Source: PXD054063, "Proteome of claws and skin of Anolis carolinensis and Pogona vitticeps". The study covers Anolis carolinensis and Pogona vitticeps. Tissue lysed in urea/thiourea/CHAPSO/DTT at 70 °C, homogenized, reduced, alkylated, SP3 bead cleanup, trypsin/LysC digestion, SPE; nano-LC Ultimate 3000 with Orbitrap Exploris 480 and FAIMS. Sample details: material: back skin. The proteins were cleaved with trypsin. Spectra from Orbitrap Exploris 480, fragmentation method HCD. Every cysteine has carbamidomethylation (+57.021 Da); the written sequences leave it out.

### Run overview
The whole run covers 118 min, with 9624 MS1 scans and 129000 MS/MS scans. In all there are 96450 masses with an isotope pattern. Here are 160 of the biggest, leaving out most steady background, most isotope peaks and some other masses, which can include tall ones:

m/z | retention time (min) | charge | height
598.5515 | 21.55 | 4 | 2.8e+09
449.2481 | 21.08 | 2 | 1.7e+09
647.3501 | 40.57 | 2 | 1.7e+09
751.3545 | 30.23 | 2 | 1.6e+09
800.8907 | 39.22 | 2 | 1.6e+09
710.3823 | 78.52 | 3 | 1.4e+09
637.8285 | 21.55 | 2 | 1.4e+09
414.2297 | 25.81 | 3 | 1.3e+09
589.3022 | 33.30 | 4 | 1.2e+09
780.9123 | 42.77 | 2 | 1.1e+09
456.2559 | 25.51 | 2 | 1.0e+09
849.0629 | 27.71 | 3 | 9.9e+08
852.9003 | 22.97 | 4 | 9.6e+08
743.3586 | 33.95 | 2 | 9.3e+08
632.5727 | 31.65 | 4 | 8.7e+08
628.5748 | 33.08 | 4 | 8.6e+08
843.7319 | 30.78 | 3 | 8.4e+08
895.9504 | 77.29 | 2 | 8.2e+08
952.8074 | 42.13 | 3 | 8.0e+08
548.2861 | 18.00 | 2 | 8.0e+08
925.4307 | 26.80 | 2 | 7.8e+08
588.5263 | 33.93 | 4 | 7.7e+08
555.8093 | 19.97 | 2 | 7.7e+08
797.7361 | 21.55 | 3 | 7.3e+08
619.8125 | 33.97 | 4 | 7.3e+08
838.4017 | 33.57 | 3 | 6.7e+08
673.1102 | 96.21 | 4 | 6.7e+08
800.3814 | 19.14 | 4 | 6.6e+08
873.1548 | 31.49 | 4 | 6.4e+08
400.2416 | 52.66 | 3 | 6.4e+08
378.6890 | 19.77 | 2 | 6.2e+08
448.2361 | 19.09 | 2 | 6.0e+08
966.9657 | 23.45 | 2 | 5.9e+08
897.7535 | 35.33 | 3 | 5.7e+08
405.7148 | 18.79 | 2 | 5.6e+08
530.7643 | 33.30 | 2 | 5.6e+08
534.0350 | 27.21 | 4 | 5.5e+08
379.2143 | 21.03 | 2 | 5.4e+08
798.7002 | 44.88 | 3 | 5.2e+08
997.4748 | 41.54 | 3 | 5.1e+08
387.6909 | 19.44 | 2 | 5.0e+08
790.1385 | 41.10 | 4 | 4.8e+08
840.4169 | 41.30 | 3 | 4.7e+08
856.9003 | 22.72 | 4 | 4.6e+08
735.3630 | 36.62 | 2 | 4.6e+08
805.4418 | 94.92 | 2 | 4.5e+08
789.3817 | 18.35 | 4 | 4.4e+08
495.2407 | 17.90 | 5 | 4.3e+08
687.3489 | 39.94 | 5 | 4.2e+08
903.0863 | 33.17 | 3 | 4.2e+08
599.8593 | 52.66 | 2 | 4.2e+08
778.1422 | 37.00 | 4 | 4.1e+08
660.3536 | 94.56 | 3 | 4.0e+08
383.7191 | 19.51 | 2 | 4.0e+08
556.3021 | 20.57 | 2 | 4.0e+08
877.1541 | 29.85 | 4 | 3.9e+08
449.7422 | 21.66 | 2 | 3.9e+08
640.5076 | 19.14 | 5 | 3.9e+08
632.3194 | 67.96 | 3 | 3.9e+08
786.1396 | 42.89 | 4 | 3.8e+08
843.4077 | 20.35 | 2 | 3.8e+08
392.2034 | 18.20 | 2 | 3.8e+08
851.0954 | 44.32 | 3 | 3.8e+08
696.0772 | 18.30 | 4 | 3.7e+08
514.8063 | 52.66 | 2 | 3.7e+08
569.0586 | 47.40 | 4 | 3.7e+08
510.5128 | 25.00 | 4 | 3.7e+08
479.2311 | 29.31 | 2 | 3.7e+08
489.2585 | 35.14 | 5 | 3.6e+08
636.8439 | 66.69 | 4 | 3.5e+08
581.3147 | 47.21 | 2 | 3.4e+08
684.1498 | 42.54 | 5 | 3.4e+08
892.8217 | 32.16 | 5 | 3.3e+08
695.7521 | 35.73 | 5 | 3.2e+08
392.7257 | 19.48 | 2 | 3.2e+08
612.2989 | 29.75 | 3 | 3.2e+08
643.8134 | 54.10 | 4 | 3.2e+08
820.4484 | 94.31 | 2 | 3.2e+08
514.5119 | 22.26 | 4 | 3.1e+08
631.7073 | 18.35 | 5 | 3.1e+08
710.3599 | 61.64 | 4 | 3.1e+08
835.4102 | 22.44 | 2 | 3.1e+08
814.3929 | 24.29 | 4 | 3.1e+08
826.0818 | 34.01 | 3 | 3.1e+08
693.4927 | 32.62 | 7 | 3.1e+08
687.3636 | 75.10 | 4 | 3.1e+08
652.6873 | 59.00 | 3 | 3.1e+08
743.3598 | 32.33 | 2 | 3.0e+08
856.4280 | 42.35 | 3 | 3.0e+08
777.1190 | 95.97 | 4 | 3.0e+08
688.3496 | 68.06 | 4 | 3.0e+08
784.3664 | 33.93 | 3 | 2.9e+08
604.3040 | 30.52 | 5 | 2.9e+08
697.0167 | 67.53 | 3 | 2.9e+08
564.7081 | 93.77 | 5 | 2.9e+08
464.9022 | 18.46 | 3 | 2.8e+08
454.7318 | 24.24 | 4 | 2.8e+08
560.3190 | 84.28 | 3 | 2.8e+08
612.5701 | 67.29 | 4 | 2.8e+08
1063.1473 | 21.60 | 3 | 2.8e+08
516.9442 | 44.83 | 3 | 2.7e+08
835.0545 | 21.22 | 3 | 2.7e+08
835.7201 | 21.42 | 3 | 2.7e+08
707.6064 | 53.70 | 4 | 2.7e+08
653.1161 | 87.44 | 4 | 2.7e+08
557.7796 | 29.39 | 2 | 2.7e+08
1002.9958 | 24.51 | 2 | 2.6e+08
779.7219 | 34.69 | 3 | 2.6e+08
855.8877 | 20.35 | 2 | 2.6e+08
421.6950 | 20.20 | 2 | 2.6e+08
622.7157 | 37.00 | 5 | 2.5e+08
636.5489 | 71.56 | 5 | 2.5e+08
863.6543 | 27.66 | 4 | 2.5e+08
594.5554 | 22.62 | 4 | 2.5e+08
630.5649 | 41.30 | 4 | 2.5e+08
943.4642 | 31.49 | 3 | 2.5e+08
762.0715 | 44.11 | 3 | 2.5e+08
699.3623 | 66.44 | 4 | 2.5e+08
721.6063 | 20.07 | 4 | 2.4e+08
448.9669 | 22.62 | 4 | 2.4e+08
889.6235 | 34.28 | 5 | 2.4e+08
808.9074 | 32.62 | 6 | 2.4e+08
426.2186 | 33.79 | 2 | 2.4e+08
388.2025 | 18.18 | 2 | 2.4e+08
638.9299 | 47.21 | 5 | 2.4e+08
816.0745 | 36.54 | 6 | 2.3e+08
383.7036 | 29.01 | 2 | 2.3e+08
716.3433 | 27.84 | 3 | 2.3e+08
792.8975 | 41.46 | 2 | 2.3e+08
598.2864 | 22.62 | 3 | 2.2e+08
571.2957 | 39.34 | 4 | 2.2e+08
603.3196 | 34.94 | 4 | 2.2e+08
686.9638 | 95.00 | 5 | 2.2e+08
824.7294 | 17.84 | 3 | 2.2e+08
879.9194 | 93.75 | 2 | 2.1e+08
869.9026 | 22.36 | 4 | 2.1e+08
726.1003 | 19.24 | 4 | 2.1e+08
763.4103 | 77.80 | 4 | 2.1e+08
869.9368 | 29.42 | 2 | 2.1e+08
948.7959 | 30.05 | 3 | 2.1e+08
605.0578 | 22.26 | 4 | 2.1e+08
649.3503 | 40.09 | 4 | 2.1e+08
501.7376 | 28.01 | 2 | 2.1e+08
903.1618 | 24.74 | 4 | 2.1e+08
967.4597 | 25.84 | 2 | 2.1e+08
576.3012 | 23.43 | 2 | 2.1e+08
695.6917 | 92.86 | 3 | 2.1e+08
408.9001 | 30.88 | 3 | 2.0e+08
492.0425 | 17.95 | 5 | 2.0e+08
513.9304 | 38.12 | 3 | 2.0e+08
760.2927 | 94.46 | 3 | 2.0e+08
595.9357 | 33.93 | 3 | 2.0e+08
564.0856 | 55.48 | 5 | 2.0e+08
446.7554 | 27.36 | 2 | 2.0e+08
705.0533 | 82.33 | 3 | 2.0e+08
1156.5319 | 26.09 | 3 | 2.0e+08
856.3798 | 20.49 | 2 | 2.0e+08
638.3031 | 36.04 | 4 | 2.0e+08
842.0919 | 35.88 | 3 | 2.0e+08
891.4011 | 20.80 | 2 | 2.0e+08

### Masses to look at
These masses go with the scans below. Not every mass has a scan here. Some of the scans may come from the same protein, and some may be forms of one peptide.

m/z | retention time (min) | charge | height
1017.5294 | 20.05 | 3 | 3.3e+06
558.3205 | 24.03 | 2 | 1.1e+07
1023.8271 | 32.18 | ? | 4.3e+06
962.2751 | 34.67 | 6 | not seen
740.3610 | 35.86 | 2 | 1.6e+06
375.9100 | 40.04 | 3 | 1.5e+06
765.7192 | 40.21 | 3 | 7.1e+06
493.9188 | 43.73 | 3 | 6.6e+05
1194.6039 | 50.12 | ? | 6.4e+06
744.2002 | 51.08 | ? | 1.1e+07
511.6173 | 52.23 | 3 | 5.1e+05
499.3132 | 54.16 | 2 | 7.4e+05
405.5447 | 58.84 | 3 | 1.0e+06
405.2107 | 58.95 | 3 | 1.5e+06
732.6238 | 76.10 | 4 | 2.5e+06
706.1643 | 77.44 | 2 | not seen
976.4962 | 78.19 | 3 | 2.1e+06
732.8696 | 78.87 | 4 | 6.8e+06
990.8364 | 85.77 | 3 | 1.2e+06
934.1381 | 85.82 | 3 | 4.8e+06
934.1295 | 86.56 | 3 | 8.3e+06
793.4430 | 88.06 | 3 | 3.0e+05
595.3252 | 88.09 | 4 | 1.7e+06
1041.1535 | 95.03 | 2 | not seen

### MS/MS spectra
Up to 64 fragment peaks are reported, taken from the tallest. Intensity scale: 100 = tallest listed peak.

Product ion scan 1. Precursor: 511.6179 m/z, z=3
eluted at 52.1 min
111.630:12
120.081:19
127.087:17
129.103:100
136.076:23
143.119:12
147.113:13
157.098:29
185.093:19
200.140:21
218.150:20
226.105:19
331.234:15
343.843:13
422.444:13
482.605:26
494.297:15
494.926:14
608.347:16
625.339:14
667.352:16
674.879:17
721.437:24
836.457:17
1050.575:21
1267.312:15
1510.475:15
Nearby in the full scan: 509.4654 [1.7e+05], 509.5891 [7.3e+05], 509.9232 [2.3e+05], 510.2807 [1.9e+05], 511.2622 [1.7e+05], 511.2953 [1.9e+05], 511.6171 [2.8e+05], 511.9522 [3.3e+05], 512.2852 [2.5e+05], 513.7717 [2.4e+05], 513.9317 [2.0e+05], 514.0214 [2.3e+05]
Ranked matches:
1) SPVAKDVDLNYLAK - 0.99
Assignments: 129.103 y1-H2O, 136.076 Y immonium, 147.113 y1, 157.098 a2, 185.093 b2, 200.140 y2-H2O, 218.150 y2, 331.234 y3, 482.605 y13(3+), 494.297 y4, 608.347 y5, 625.339 y11(2+), 674.879 y12(2+), 721.437 y6, 836.457 y7

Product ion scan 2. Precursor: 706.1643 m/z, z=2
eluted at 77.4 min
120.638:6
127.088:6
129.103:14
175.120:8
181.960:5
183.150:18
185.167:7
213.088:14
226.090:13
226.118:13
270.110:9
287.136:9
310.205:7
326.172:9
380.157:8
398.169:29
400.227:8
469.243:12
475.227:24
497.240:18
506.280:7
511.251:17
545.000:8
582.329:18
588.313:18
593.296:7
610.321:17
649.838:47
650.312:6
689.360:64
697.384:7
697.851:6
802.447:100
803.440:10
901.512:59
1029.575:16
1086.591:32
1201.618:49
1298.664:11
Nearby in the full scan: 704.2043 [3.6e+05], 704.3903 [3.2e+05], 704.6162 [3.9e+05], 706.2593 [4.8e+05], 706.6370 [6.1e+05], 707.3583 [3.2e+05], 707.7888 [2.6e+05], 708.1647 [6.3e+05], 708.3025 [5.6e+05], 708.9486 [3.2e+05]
Ranked matches: unidentified

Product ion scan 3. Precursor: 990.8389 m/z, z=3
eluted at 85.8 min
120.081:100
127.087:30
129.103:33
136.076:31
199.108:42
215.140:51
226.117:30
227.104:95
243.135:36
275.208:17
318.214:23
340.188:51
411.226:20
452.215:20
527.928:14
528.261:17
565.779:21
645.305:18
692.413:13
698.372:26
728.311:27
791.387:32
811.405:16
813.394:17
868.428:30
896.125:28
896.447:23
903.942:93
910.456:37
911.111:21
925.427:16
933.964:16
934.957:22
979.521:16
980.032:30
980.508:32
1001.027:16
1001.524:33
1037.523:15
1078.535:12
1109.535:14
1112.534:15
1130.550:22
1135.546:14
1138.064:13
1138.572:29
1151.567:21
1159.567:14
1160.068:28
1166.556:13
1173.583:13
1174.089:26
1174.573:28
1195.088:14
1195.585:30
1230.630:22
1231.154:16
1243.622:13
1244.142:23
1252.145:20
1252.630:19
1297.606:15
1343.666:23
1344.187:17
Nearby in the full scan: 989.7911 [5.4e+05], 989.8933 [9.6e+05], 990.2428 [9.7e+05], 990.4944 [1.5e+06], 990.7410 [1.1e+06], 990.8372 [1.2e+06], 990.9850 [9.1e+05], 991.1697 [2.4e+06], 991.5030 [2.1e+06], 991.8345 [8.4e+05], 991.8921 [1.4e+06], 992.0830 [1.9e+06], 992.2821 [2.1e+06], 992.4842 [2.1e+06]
Ranked matches:
1) IEPELASDDPVTSHDSSTNGLINFIK(carb)K - 0.20
2) IEPELASDDPVTSHDSSTNGLINFIKK(carb) - 0.10
Assignments under the best match: 120.081 F immonium, 129.103 y1-H2O, 215.140 a2, 243.135 b2, 318.214 y2, 340.188 b3, 692.413 y5, 1001.027 y18(2+), 1001.524 y18(2+) isotope, 1138.572 a11, 1159.567 y21(2+), 1160.068 y21(2+) isotope, 1166.556 b11, 1195.088 y22(2+), 1195.585 y22(2+) isotope

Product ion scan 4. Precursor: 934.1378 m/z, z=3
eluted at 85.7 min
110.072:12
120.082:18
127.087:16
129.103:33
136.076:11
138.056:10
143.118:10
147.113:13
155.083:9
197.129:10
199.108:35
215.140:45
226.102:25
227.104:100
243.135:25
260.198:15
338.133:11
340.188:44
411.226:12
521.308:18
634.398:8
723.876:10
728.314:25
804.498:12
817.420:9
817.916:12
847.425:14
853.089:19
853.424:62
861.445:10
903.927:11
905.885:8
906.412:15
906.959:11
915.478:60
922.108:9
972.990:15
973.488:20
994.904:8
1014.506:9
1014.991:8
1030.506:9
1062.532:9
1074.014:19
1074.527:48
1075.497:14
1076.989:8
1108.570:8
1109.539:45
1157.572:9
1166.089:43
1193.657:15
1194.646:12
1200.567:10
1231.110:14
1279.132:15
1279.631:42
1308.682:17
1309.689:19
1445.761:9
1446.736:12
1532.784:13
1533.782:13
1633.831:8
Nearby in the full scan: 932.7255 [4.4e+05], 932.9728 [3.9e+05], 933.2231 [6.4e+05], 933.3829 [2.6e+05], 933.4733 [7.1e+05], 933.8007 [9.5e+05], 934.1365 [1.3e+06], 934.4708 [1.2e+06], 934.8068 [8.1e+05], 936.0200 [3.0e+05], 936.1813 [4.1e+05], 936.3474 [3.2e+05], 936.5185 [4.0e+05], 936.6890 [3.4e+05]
Ranked matches:
1) IEPELASDDPVTSHDSSTNGLINFIK at M+1 - 0.99
Assignments: 110.072 H immonium, 120.082 F immonium, 129.103 y1-H2O, 147.113 y1, 197.129 PV internal, 199.108 EP-CO internal, 215.140 a2, 227.104 EP internal, 243.135 b2, 260.198 y2, 340.188 b3, 411.226 PELA internal, 521.308 y4, 634.398 y5, 804.498 y7, 817.420 y15(2+), 817.916 y15(2+) isotope, 853.089 y24(3+), 853.424 y24(3+) isotope, 906.959 y17-NH3(2+), 915.478 y17(2+), 972.990 y18(2+), 973.488 y18(2+) isotope, 1030.506 y19(2+), 1074.014 y20(2+), 1109.539 y21(2+), 1157.572 y22-NH3(2+), 1166.089 y22(2+), 1193.657 y11, 1279.132 y24(2+), 1279.631 y24(2+) isotope, 1308.682 y12, 1309.689 y12 isotope, 1445.761 y13, 1532.784 y14, 1533.782 y14 isotope, 1633.831 y15

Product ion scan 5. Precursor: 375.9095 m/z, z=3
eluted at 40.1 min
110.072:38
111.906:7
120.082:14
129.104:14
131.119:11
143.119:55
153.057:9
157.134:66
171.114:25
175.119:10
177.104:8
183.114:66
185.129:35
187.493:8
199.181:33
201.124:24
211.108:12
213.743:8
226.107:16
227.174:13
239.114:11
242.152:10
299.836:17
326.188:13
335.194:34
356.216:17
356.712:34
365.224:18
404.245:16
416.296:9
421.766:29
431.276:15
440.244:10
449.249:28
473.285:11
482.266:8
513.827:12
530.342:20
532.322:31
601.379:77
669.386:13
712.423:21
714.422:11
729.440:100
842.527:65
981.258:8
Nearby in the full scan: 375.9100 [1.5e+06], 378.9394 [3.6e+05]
Ranked matches:
1) VAILQANLRK - 0.99
Assignments: 129.104 y1-H2O, 143.119 a2, 157.134 AI-CO internal, 171.114 b2, 185.129 AI internal, 199.181 IL-CO internal, 227.174 IL internal, 242.152 LQ internal, 356.712 y6-NH3(2+), 365.224 y6(2+), 416.296 y3, 421.766 y7(2+), 513.827 y9(2+), 530.342 y4, 601.379 y5, 729.440 y6, 842.527 y7

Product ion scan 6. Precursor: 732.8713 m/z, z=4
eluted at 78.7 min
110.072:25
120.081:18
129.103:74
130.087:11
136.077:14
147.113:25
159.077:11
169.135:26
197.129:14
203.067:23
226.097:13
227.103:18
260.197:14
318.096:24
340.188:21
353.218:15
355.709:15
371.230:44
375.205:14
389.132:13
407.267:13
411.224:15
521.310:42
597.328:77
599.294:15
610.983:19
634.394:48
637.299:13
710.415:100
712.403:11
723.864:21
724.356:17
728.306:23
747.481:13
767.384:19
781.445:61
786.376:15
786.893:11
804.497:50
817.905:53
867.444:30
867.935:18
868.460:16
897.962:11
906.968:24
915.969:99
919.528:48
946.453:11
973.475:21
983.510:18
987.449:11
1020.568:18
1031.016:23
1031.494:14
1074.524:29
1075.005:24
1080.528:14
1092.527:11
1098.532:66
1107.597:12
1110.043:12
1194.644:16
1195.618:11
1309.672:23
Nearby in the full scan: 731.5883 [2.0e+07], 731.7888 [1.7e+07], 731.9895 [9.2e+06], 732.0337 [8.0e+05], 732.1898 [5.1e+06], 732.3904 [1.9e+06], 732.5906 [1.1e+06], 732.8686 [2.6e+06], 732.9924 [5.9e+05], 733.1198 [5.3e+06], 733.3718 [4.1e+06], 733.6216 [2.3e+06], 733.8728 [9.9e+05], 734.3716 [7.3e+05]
Ranked matches:
1) KIEPELASDDPVTSHDSSTN(deam)GLINFIK - 0.99
Assignments: 110.072 H immonium, 120.081 F immonium, 129.103 y1-H2O, 130.087 y1-NH3, 147.113 y1, 159.077 AS internal, 169.135 PV-CO internal, 197.129 PV internal, 203.067 SD internal, 227.103 EP internal, 260.197 y2, 318.096 SDD internal, 340.188 IEP internal, 353.218 b3-H2O, 355.709 b6(2+), 371.230 b3, 375.205 INF internal, 389.132 ASDD internal, 407.267 y3, 411.224 PELA internal, 521.310 y4, 597.328 b5, 610.983 y17(3+), 634.394 y5, 637.299 PVTSHD internal, 710.415 b6, 723.864 y13(2+), 747.481 y6, 767.384 y14(2+), 781.445 b7, 804.497 y7, 817.905 y15(2+), 867.444 y16(2+), 906.968 y17-H2O(2+), 915.969 y17(2+), 919.528 y8, 973.475 y18(2+), 983.510 b9, 1020.568 y9, 1074.524 y20(2+), 1080.528 b10-H2O, 1098.532 b10, 1107.597 y10, 1110.043 y21(2+), 1194.644 y11, 1309.672 y12

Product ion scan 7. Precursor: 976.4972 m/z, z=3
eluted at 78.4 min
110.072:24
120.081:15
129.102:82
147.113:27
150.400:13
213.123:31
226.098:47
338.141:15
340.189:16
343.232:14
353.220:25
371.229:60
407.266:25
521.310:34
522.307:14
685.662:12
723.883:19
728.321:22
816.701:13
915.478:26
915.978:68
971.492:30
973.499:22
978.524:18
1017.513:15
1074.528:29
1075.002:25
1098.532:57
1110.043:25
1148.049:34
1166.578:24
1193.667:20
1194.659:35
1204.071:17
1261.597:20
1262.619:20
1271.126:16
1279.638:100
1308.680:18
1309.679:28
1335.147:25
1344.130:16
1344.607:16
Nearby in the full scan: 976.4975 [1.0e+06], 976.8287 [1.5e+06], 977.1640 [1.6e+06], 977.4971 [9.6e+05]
Relative to scan 6, this peptide measures about 0.99 Da lighter. The peaks in common include that scan's b3, b10, y1, y3 and y4. Shifted by that mass, divided by the ion's charge: scan 6's y11 to 1193.667, y12 to 1308.680, y17(2+) to 915.478.
Ranked matches:
1) KIEPELASDDPVTSHDSSTNGLINFIK - 0.90
Assignments: 110.072 H immonium, 120.081 F immonium, 129.102 y1-H2O, 147.113 y1, 340.189 IEP internal, 343.232 a3, 353.220 b3-H2O, 371.229 b3, 407.266 y3, 521.310 y4, 915.478 y17(2+), 1098.532 b10, 1193.667 y11, 1308.680 y12, 1309.679 y12 isotope, 1335.147 y25-NH3(2+)

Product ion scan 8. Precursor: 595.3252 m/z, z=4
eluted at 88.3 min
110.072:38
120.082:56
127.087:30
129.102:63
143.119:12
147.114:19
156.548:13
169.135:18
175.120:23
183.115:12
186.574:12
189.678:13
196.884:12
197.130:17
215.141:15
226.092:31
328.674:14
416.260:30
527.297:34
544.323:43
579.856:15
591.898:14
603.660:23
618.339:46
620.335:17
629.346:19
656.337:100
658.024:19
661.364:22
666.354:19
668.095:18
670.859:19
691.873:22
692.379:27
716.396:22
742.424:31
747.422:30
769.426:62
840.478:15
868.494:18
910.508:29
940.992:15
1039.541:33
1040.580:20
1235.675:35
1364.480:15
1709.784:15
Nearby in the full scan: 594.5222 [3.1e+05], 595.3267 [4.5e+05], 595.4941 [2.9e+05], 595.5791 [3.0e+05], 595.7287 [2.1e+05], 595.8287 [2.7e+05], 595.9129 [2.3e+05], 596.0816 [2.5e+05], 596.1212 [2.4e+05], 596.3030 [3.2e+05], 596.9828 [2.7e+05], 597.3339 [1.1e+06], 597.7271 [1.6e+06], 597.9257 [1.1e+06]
Ranked matches:
1) RELQELVQFPVEYPDKFLK - 0.99
Assignments: 120.082 F immonium, 129.102 y1-H2O, 147.114 y1, 328.674 b5(2+), 527.297 b4, 618.339 y10(2+), 656.337 b5, 658.024 b16(3+), 661.364 b11-H2O(2+), 691.873 y11(2+), 692.379 y11(2+) isotope, 769.426 b6, 868.494 b7, 910.508 y7, 1039.541 y8, 1235.675 y10

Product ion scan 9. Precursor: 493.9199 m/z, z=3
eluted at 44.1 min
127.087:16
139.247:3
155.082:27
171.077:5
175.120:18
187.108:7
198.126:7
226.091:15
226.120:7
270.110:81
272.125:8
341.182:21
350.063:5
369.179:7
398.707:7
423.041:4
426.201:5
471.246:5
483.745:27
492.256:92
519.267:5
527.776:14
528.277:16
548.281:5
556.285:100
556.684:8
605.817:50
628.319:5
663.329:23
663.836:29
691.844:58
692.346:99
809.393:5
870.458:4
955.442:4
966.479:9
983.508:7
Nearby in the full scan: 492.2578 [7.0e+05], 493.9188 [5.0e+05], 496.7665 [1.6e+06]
Ranked matches:
1) GPDGGLLSSTYEKR - 0.40
Assignments: 127.087 a2, 155.082 b2, 175.120 y1, 270.110 b3, 483.745 y8-NH3(2+), 492.256 y8(2+), 605.817 y11(2+), 663.329 y12(2+), 663.836 y12(2+) isotope, 966.479 y8-NH3, 983.508 y8

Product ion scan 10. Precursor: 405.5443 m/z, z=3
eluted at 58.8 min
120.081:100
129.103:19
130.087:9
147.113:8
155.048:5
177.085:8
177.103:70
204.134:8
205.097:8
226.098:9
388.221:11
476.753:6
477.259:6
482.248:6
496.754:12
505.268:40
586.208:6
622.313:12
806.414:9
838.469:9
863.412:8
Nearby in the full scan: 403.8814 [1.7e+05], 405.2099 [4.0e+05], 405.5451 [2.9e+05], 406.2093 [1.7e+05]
Ranked matches:
1) GFGNFRFPSGK at M+1 - 0.99
Assignments: 120.081 F immonium, 129.103 y1-H2O, 130.087 y1-NH3, 147.113 y1, 177.103 a2, 204.134 y2, 205.097 b2, 388.221 y4, 476.753 y8(2+), 477.259 y8(2+) isotope, 496.754 y9-NH3(2+), 505.268 y9(2+), 838.469 y7

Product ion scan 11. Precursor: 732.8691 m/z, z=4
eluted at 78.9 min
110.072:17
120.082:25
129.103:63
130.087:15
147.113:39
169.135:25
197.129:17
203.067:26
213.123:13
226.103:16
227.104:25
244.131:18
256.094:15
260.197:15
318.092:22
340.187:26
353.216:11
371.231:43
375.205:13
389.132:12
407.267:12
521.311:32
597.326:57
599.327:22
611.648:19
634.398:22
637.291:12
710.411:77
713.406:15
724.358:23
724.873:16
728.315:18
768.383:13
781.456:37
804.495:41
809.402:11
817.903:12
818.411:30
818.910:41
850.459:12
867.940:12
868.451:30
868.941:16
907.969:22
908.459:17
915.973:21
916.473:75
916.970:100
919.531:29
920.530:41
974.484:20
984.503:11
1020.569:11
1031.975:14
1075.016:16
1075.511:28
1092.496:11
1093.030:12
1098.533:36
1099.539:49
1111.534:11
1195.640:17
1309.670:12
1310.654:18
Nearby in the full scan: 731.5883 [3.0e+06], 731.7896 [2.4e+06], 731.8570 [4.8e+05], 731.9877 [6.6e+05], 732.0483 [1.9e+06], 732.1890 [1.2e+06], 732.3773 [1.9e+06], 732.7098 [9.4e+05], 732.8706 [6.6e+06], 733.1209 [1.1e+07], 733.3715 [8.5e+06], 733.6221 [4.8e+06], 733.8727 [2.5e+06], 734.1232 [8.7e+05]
The same precursor as scan 6 and at about the same time. Shared peaks include scan 6's y4, y5, y7, y8, y9, y12, y15(2+) and y17(2+).
Ranked matches:
1) KIEPELASDDPVTSHDSSTN(deam)GLINFIK - 0.99
Assignments: 110.072 H immonium, 120.082 F immonium, 129.103 y1-H2O, 130.087 y1-NH3, 147.113 y1, 260.197 y2, 318.092 SDD internal, 340.187 IEP internal, 353.216 b3-H2O, 371.231 b3, 375.205 INF internal, 389.132 ASDD internal, 407.267 y3, 521.311 y4, 597.326 b5, 634.398 y5, 710.411 b6, 781.456 b7, 804.495 y7, 809.402 y15-NH3(2+), 817.903 y15(2+), 850.459 b8-H2O, 915.973 y17(2+), 919.531 y8, 1020.569 y9, 1098.533 b10, 1099.539 b10 isotope, 1309.670 y12

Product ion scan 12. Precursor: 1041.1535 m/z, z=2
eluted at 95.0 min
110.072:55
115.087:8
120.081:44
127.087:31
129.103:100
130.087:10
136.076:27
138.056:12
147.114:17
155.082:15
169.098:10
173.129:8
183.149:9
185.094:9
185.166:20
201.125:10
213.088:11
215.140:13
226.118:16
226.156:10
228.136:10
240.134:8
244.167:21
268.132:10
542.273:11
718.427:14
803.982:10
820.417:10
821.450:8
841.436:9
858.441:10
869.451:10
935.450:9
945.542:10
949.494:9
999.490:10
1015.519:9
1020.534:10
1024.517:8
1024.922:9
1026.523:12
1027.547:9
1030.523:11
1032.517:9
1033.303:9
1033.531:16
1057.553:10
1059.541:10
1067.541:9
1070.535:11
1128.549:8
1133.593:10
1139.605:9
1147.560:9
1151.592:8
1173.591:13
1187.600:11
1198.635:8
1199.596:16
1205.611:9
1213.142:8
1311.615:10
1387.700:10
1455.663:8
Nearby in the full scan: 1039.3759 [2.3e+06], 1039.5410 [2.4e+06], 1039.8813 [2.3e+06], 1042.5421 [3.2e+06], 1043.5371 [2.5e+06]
Ranked matches: no reliable match

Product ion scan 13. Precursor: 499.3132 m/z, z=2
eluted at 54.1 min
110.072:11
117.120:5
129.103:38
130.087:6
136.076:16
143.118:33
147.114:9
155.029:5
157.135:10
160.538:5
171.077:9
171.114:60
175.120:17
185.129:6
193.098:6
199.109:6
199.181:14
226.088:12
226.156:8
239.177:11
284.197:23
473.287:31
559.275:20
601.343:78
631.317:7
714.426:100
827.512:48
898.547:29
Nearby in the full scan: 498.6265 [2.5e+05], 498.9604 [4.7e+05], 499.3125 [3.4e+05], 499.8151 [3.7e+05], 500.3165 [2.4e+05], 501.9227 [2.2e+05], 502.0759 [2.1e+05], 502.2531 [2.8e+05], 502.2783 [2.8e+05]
Compared with scan 5, the neutral mass is about 128.09 Da lighter. Shared peaks include that scan's b2. Shifted by that mass: scan 5's y5 to 473.287 (y4 here), y6 to 601.343 (y5 here), y7 to 714.426 (y6 here).
Ranked matches:
1) VAILQANLR - 0.99
Assignments: 143.118 a2, 157.135 AI-CO internal, 171.114 b2, 175.120 y1, 185.129 AI internal, 284.197 b3, 473.287 y4, 601.343 y5, 714.426 y6, 827.512 y7, 898.547 y8

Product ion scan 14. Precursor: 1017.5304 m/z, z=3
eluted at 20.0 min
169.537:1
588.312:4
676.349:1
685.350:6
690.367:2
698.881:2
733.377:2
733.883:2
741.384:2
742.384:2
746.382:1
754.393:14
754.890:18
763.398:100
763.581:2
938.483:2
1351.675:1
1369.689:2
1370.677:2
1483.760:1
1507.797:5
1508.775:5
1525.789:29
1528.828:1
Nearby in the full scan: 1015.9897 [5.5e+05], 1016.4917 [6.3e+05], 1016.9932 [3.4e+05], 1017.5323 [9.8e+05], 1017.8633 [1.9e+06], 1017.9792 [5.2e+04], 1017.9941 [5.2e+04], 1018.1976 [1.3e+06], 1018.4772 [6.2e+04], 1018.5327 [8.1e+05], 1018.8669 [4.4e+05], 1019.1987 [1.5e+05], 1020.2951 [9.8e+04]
Ranked matches:
1) APPRM(ox)PPRPTSHSPTPPAPISAAKAQM(ox)AR - 0.45
2) APPRMPPRPTSHSPTPPAP(ox)ISAAKAQM(ox)AR - 0.10
Assignments under the best match: 676.349 PRPTSH internal, 754.393 b14-H2O(2+), 754.890 b14-NH3(2+), 763.398 b7, 1507.797 y15-H2O, 1508.775 y15-NH3, 1525.789 b14

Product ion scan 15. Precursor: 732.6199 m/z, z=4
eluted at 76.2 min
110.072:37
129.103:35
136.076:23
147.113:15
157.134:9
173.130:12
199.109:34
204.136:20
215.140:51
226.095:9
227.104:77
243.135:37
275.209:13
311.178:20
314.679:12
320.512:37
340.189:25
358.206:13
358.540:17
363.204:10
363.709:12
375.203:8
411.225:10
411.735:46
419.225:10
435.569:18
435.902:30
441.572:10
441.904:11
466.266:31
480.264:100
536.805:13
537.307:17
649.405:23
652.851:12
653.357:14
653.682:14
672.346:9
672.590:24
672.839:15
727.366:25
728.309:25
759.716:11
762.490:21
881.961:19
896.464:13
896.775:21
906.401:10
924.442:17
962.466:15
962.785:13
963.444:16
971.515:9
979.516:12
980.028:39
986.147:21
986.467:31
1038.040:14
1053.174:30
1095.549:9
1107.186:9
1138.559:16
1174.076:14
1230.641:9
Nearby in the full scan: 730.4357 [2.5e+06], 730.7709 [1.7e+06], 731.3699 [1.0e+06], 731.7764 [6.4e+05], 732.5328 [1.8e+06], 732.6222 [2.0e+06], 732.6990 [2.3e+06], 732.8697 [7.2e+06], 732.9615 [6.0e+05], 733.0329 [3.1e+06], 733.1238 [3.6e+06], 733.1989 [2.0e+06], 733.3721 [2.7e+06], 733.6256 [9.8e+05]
Ranked matches:
1) IEPELASDDPVTSHDSSTNGLINFIKK - 0.90
Assignments: 110.072 H immonium, 129.103 y1-H2O, 147.113 y1, 215.140 a2, 243.135 b2, 275.209 y2, 340.189 b3, 649.405 y5, 653.357 b6, 762.490 y6, 979.516 y18(2+)

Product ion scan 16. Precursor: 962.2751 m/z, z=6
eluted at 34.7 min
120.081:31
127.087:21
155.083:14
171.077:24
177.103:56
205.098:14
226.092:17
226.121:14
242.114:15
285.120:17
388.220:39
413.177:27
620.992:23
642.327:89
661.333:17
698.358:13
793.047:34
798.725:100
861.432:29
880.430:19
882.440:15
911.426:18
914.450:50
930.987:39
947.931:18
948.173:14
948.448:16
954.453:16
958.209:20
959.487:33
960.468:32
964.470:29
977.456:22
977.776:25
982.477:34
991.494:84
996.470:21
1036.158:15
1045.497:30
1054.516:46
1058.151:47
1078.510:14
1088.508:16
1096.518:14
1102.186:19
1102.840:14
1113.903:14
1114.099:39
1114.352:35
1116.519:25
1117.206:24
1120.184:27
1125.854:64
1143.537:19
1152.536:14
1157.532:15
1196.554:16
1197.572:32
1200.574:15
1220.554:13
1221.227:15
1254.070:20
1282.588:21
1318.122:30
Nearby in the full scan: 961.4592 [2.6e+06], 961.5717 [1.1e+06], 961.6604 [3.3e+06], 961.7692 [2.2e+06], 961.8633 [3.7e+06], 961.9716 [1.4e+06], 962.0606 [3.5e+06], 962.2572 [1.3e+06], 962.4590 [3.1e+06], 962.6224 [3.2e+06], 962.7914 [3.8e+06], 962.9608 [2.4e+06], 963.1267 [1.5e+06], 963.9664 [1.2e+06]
Ranked matches: unknown

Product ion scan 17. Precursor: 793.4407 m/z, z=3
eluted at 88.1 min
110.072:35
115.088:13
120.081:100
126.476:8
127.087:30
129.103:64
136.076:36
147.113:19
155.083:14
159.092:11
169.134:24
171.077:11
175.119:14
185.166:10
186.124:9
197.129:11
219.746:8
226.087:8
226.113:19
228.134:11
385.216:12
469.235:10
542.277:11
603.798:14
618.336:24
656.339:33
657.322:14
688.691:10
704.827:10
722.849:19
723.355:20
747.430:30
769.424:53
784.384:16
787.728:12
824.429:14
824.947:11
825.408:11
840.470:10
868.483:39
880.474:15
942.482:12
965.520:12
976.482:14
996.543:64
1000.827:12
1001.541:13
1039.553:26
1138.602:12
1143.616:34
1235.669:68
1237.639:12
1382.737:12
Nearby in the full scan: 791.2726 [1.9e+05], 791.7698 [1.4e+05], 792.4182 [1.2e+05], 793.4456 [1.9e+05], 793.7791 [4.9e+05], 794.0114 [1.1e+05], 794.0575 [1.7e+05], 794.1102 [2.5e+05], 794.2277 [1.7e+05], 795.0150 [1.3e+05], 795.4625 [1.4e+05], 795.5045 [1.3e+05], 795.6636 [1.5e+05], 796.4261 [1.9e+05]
The same neutral mass as scan 8, in a different charge state and at about the same time. Shared peaks include that scan's b5, b6, b7, y1, y8, y10 and y10(2+).
Ranked matches:
1) RELQELVQFPVEYPDKFLK - 0.90
Assignments: 120.081 F immonium, 129.103 y1-H2O, 136.076 Y immonium, 147.113 y1, 169.134 PV-CO internal, 197.129 PV internal, 228.134 VQ internal, 385.216 b6(2+), 618.336 y10(2+), 656.339 b5, 747.430 y6, 769.424 b6, 868.483 b7, 996.543 b8, 1039.553 y8, 1138.602 y9, 1143.616 b9, 1235.669 y10, 1382.737 y11

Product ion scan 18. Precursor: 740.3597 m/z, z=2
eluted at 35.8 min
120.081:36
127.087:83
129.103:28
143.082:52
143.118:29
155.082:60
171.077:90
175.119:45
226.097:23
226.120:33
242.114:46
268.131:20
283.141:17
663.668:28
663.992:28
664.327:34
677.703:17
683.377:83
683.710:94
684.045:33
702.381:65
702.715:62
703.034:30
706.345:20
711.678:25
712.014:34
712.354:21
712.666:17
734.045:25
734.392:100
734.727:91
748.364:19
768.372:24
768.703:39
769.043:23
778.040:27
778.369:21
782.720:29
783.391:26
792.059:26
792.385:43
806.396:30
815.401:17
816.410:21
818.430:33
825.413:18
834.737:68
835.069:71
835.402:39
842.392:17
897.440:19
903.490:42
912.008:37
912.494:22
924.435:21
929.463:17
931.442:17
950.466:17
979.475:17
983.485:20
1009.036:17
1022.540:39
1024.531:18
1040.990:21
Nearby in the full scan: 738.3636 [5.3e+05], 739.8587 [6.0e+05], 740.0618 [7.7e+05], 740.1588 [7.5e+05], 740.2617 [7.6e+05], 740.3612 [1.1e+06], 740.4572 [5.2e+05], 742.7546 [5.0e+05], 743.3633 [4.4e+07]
Ranked matches: not identified

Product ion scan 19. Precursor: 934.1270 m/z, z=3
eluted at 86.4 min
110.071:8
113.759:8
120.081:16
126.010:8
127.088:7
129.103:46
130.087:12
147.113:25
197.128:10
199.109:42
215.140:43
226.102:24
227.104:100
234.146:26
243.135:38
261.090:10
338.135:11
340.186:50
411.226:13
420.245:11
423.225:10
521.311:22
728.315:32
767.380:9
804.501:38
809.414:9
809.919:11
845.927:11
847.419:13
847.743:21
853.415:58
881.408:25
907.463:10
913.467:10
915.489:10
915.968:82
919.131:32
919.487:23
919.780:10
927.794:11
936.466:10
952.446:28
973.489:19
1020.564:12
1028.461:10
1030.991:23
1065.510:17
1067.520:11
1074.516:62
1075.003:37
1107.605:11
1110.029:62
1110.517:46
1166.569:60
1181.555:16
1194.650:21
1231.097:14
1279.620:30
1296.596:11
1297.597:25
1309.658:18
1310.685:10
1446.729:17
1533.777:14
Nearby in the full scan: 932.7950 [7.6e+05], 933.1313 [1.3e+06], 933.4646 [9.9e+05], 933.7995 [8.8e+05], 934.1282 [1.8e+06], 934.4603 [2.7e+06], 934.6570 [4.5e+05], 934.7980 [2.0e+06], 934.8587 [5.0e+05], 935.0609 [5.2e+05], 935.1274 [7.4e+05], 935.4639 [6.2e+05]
Against scan 11, the neutral mass is about 128.09 Da lighter. The peaks in common include that scan's y1, y4, y7, y9, y12 and y17(2+). Moved by the same mass: that scan's b3 to 243.135 (b2 here).
Ranked matches:
1) IEPELASDDPVTSHDSSTN(deam)GLINFIK - 0.98
Assignments: 110.071 H immonium, 120.081 F immonium, 129.103 y1-H2O, 130.087 y1-NH3, 147.113 y1, 197.128 PV internal, 199.109 EP-CO internal, 215.140 a2, 227.104 EP internal, 243.135 b2, 340.186 b3, 411.226 PELA internal, 521.311 y4, 767.380 y14(2+), 804.501 y7, 853.415 y24(3+), 907.463 y17-NH3(2+), 915.968 y17(2+), 973.489 y18(2+), 1020.564 y9, 1030.991 y19(2+), 1065.510 y20-H2O(2+), 1074.516 y20(2+), 1075.003 b21-H2O(2+), 1107.605 y10, 1110.029 y21(2+), 1166.569 b11, 1194.650 y11, 1231.097 y23(2+), 1279.620 y24(2+), 1309.658 y12, 1446.729 y13, 1533.777 y14

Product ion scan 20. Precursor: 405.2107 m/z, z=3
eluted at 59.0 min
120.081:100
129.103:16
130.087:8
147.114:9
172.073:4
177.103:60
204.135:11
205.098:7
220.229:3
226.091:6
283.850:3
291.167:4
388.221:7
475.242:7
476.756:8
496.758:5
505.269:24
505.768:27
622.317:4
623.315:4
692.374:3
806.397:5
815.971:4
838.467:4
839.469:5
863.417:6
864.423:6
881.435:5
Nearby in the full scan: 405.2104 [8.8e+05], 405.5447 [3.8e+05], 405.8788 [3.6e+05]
Ranked matches:
1) GFGNFRFPSGK - 0.99
Assignments: 120.081 F immonium, 129.103 y1-H2O, 130.087 y1-NH3, 147.114 y1, 172.073 GN internal, 177.103 a2, 204.135 y2, 205.098 b2, 291.167 y3, 388.221 y4, 475.242 GNFR internal, 476.756 y8(2+), 496.758 y9-NH3(2+), 505.269 y9(2+), 505.768 y9(2+) isotope, 838.467 y7

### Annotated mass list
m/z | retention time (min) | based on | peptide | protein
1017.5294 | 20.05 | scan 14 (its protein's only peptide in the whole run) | APPRM(ox)PPRPTSHSPTPPAPISAAKAQM(ox)AR (only a guess) | Ig-like domain-containing protein (A0A803U0R6), if the peptide is right (rests on one peptide)
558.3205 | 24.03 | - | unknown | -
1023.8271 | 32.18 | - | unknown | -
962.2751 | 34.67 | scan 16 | unknown | -
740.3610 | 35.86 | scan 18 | unknown | -
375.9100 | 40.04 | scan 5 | VAILQANLRK | vesicle-fusing ATPase (A0ABM5FM00)
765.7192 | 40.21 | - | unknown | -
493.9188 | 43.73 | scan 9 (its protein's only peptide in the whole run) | GPDGGLLSSTYEKR (only a guess) | RTEL1, if the peptide is right (rests on one peptide)
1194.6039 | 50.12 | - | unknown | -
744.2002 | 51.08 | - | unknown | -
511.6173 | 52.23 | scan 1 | SPVAKDVDLNYLAK | vesicle-fusing ATPase (A0ABM5FM00)
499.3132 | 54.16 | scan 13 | VAILQANLR | vesicle-fusing ATPase (A0ABM5FM00)
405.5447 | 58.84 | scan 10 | GFGNFRFPSGK at M+1 | vesicle-fusing ATPase (A0ABM5FM00)
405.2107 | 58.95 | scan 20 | GFGNFRFPSGK | vesicle-fusing ATPase (A0ABM5FM00)
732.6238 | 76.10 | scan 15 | IEPELASDDPVTSHDSSTNGLINFIKK | GPI
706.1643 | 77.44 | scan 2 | unknown | -
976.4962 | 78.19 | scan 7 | KIEPELASDDPVTSHDSSTNGLINFIK | GPI
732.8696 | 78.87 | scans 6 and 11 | KIEPELASDDPVTSHDSSTN(deam)GLINFIK | GPI
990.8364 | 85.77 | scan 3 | IEPELASDDPVTSHDSSTNGLINFIK(carb)K (only a guess) | GPI, if the peptide is right
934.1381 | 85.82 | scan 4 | IEPELASDDPVTSHDSSTNGLINFIK at M+1 | GPI
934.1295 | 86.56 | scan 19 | IEPELASDDPVTSHDSSTN(deam)GLINFIK | GPI
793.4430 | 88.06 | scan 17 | RELQELVQFPVEYPDKFLK | vesicle-fusing ATPase (A0ABM5FM00)
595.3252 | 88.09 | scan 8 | RELQELVQFPVEYPDKFLK | vesicle-fusing ATPase (A0ABM5FM00)
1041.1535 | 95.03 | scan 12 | unknown | -

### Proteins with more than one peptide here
- Scans 1, 5, 8, 10, 13, 17 and 20: 5 peptides of vesicle-fusing ATPase (LOC110082643, A0ABM5FM00). These scans cover residues 488-506, 655-678 and 768-778 of its 811 residues.
- Scans 4, 6, 7, 11, 15 and 19: 3 peptides of Glucose-6-phosphate isomerase (GPI, A0ABM5EUY0). These scans cover residues 523-550 of its 553 residues. Scan 3 may belong here too.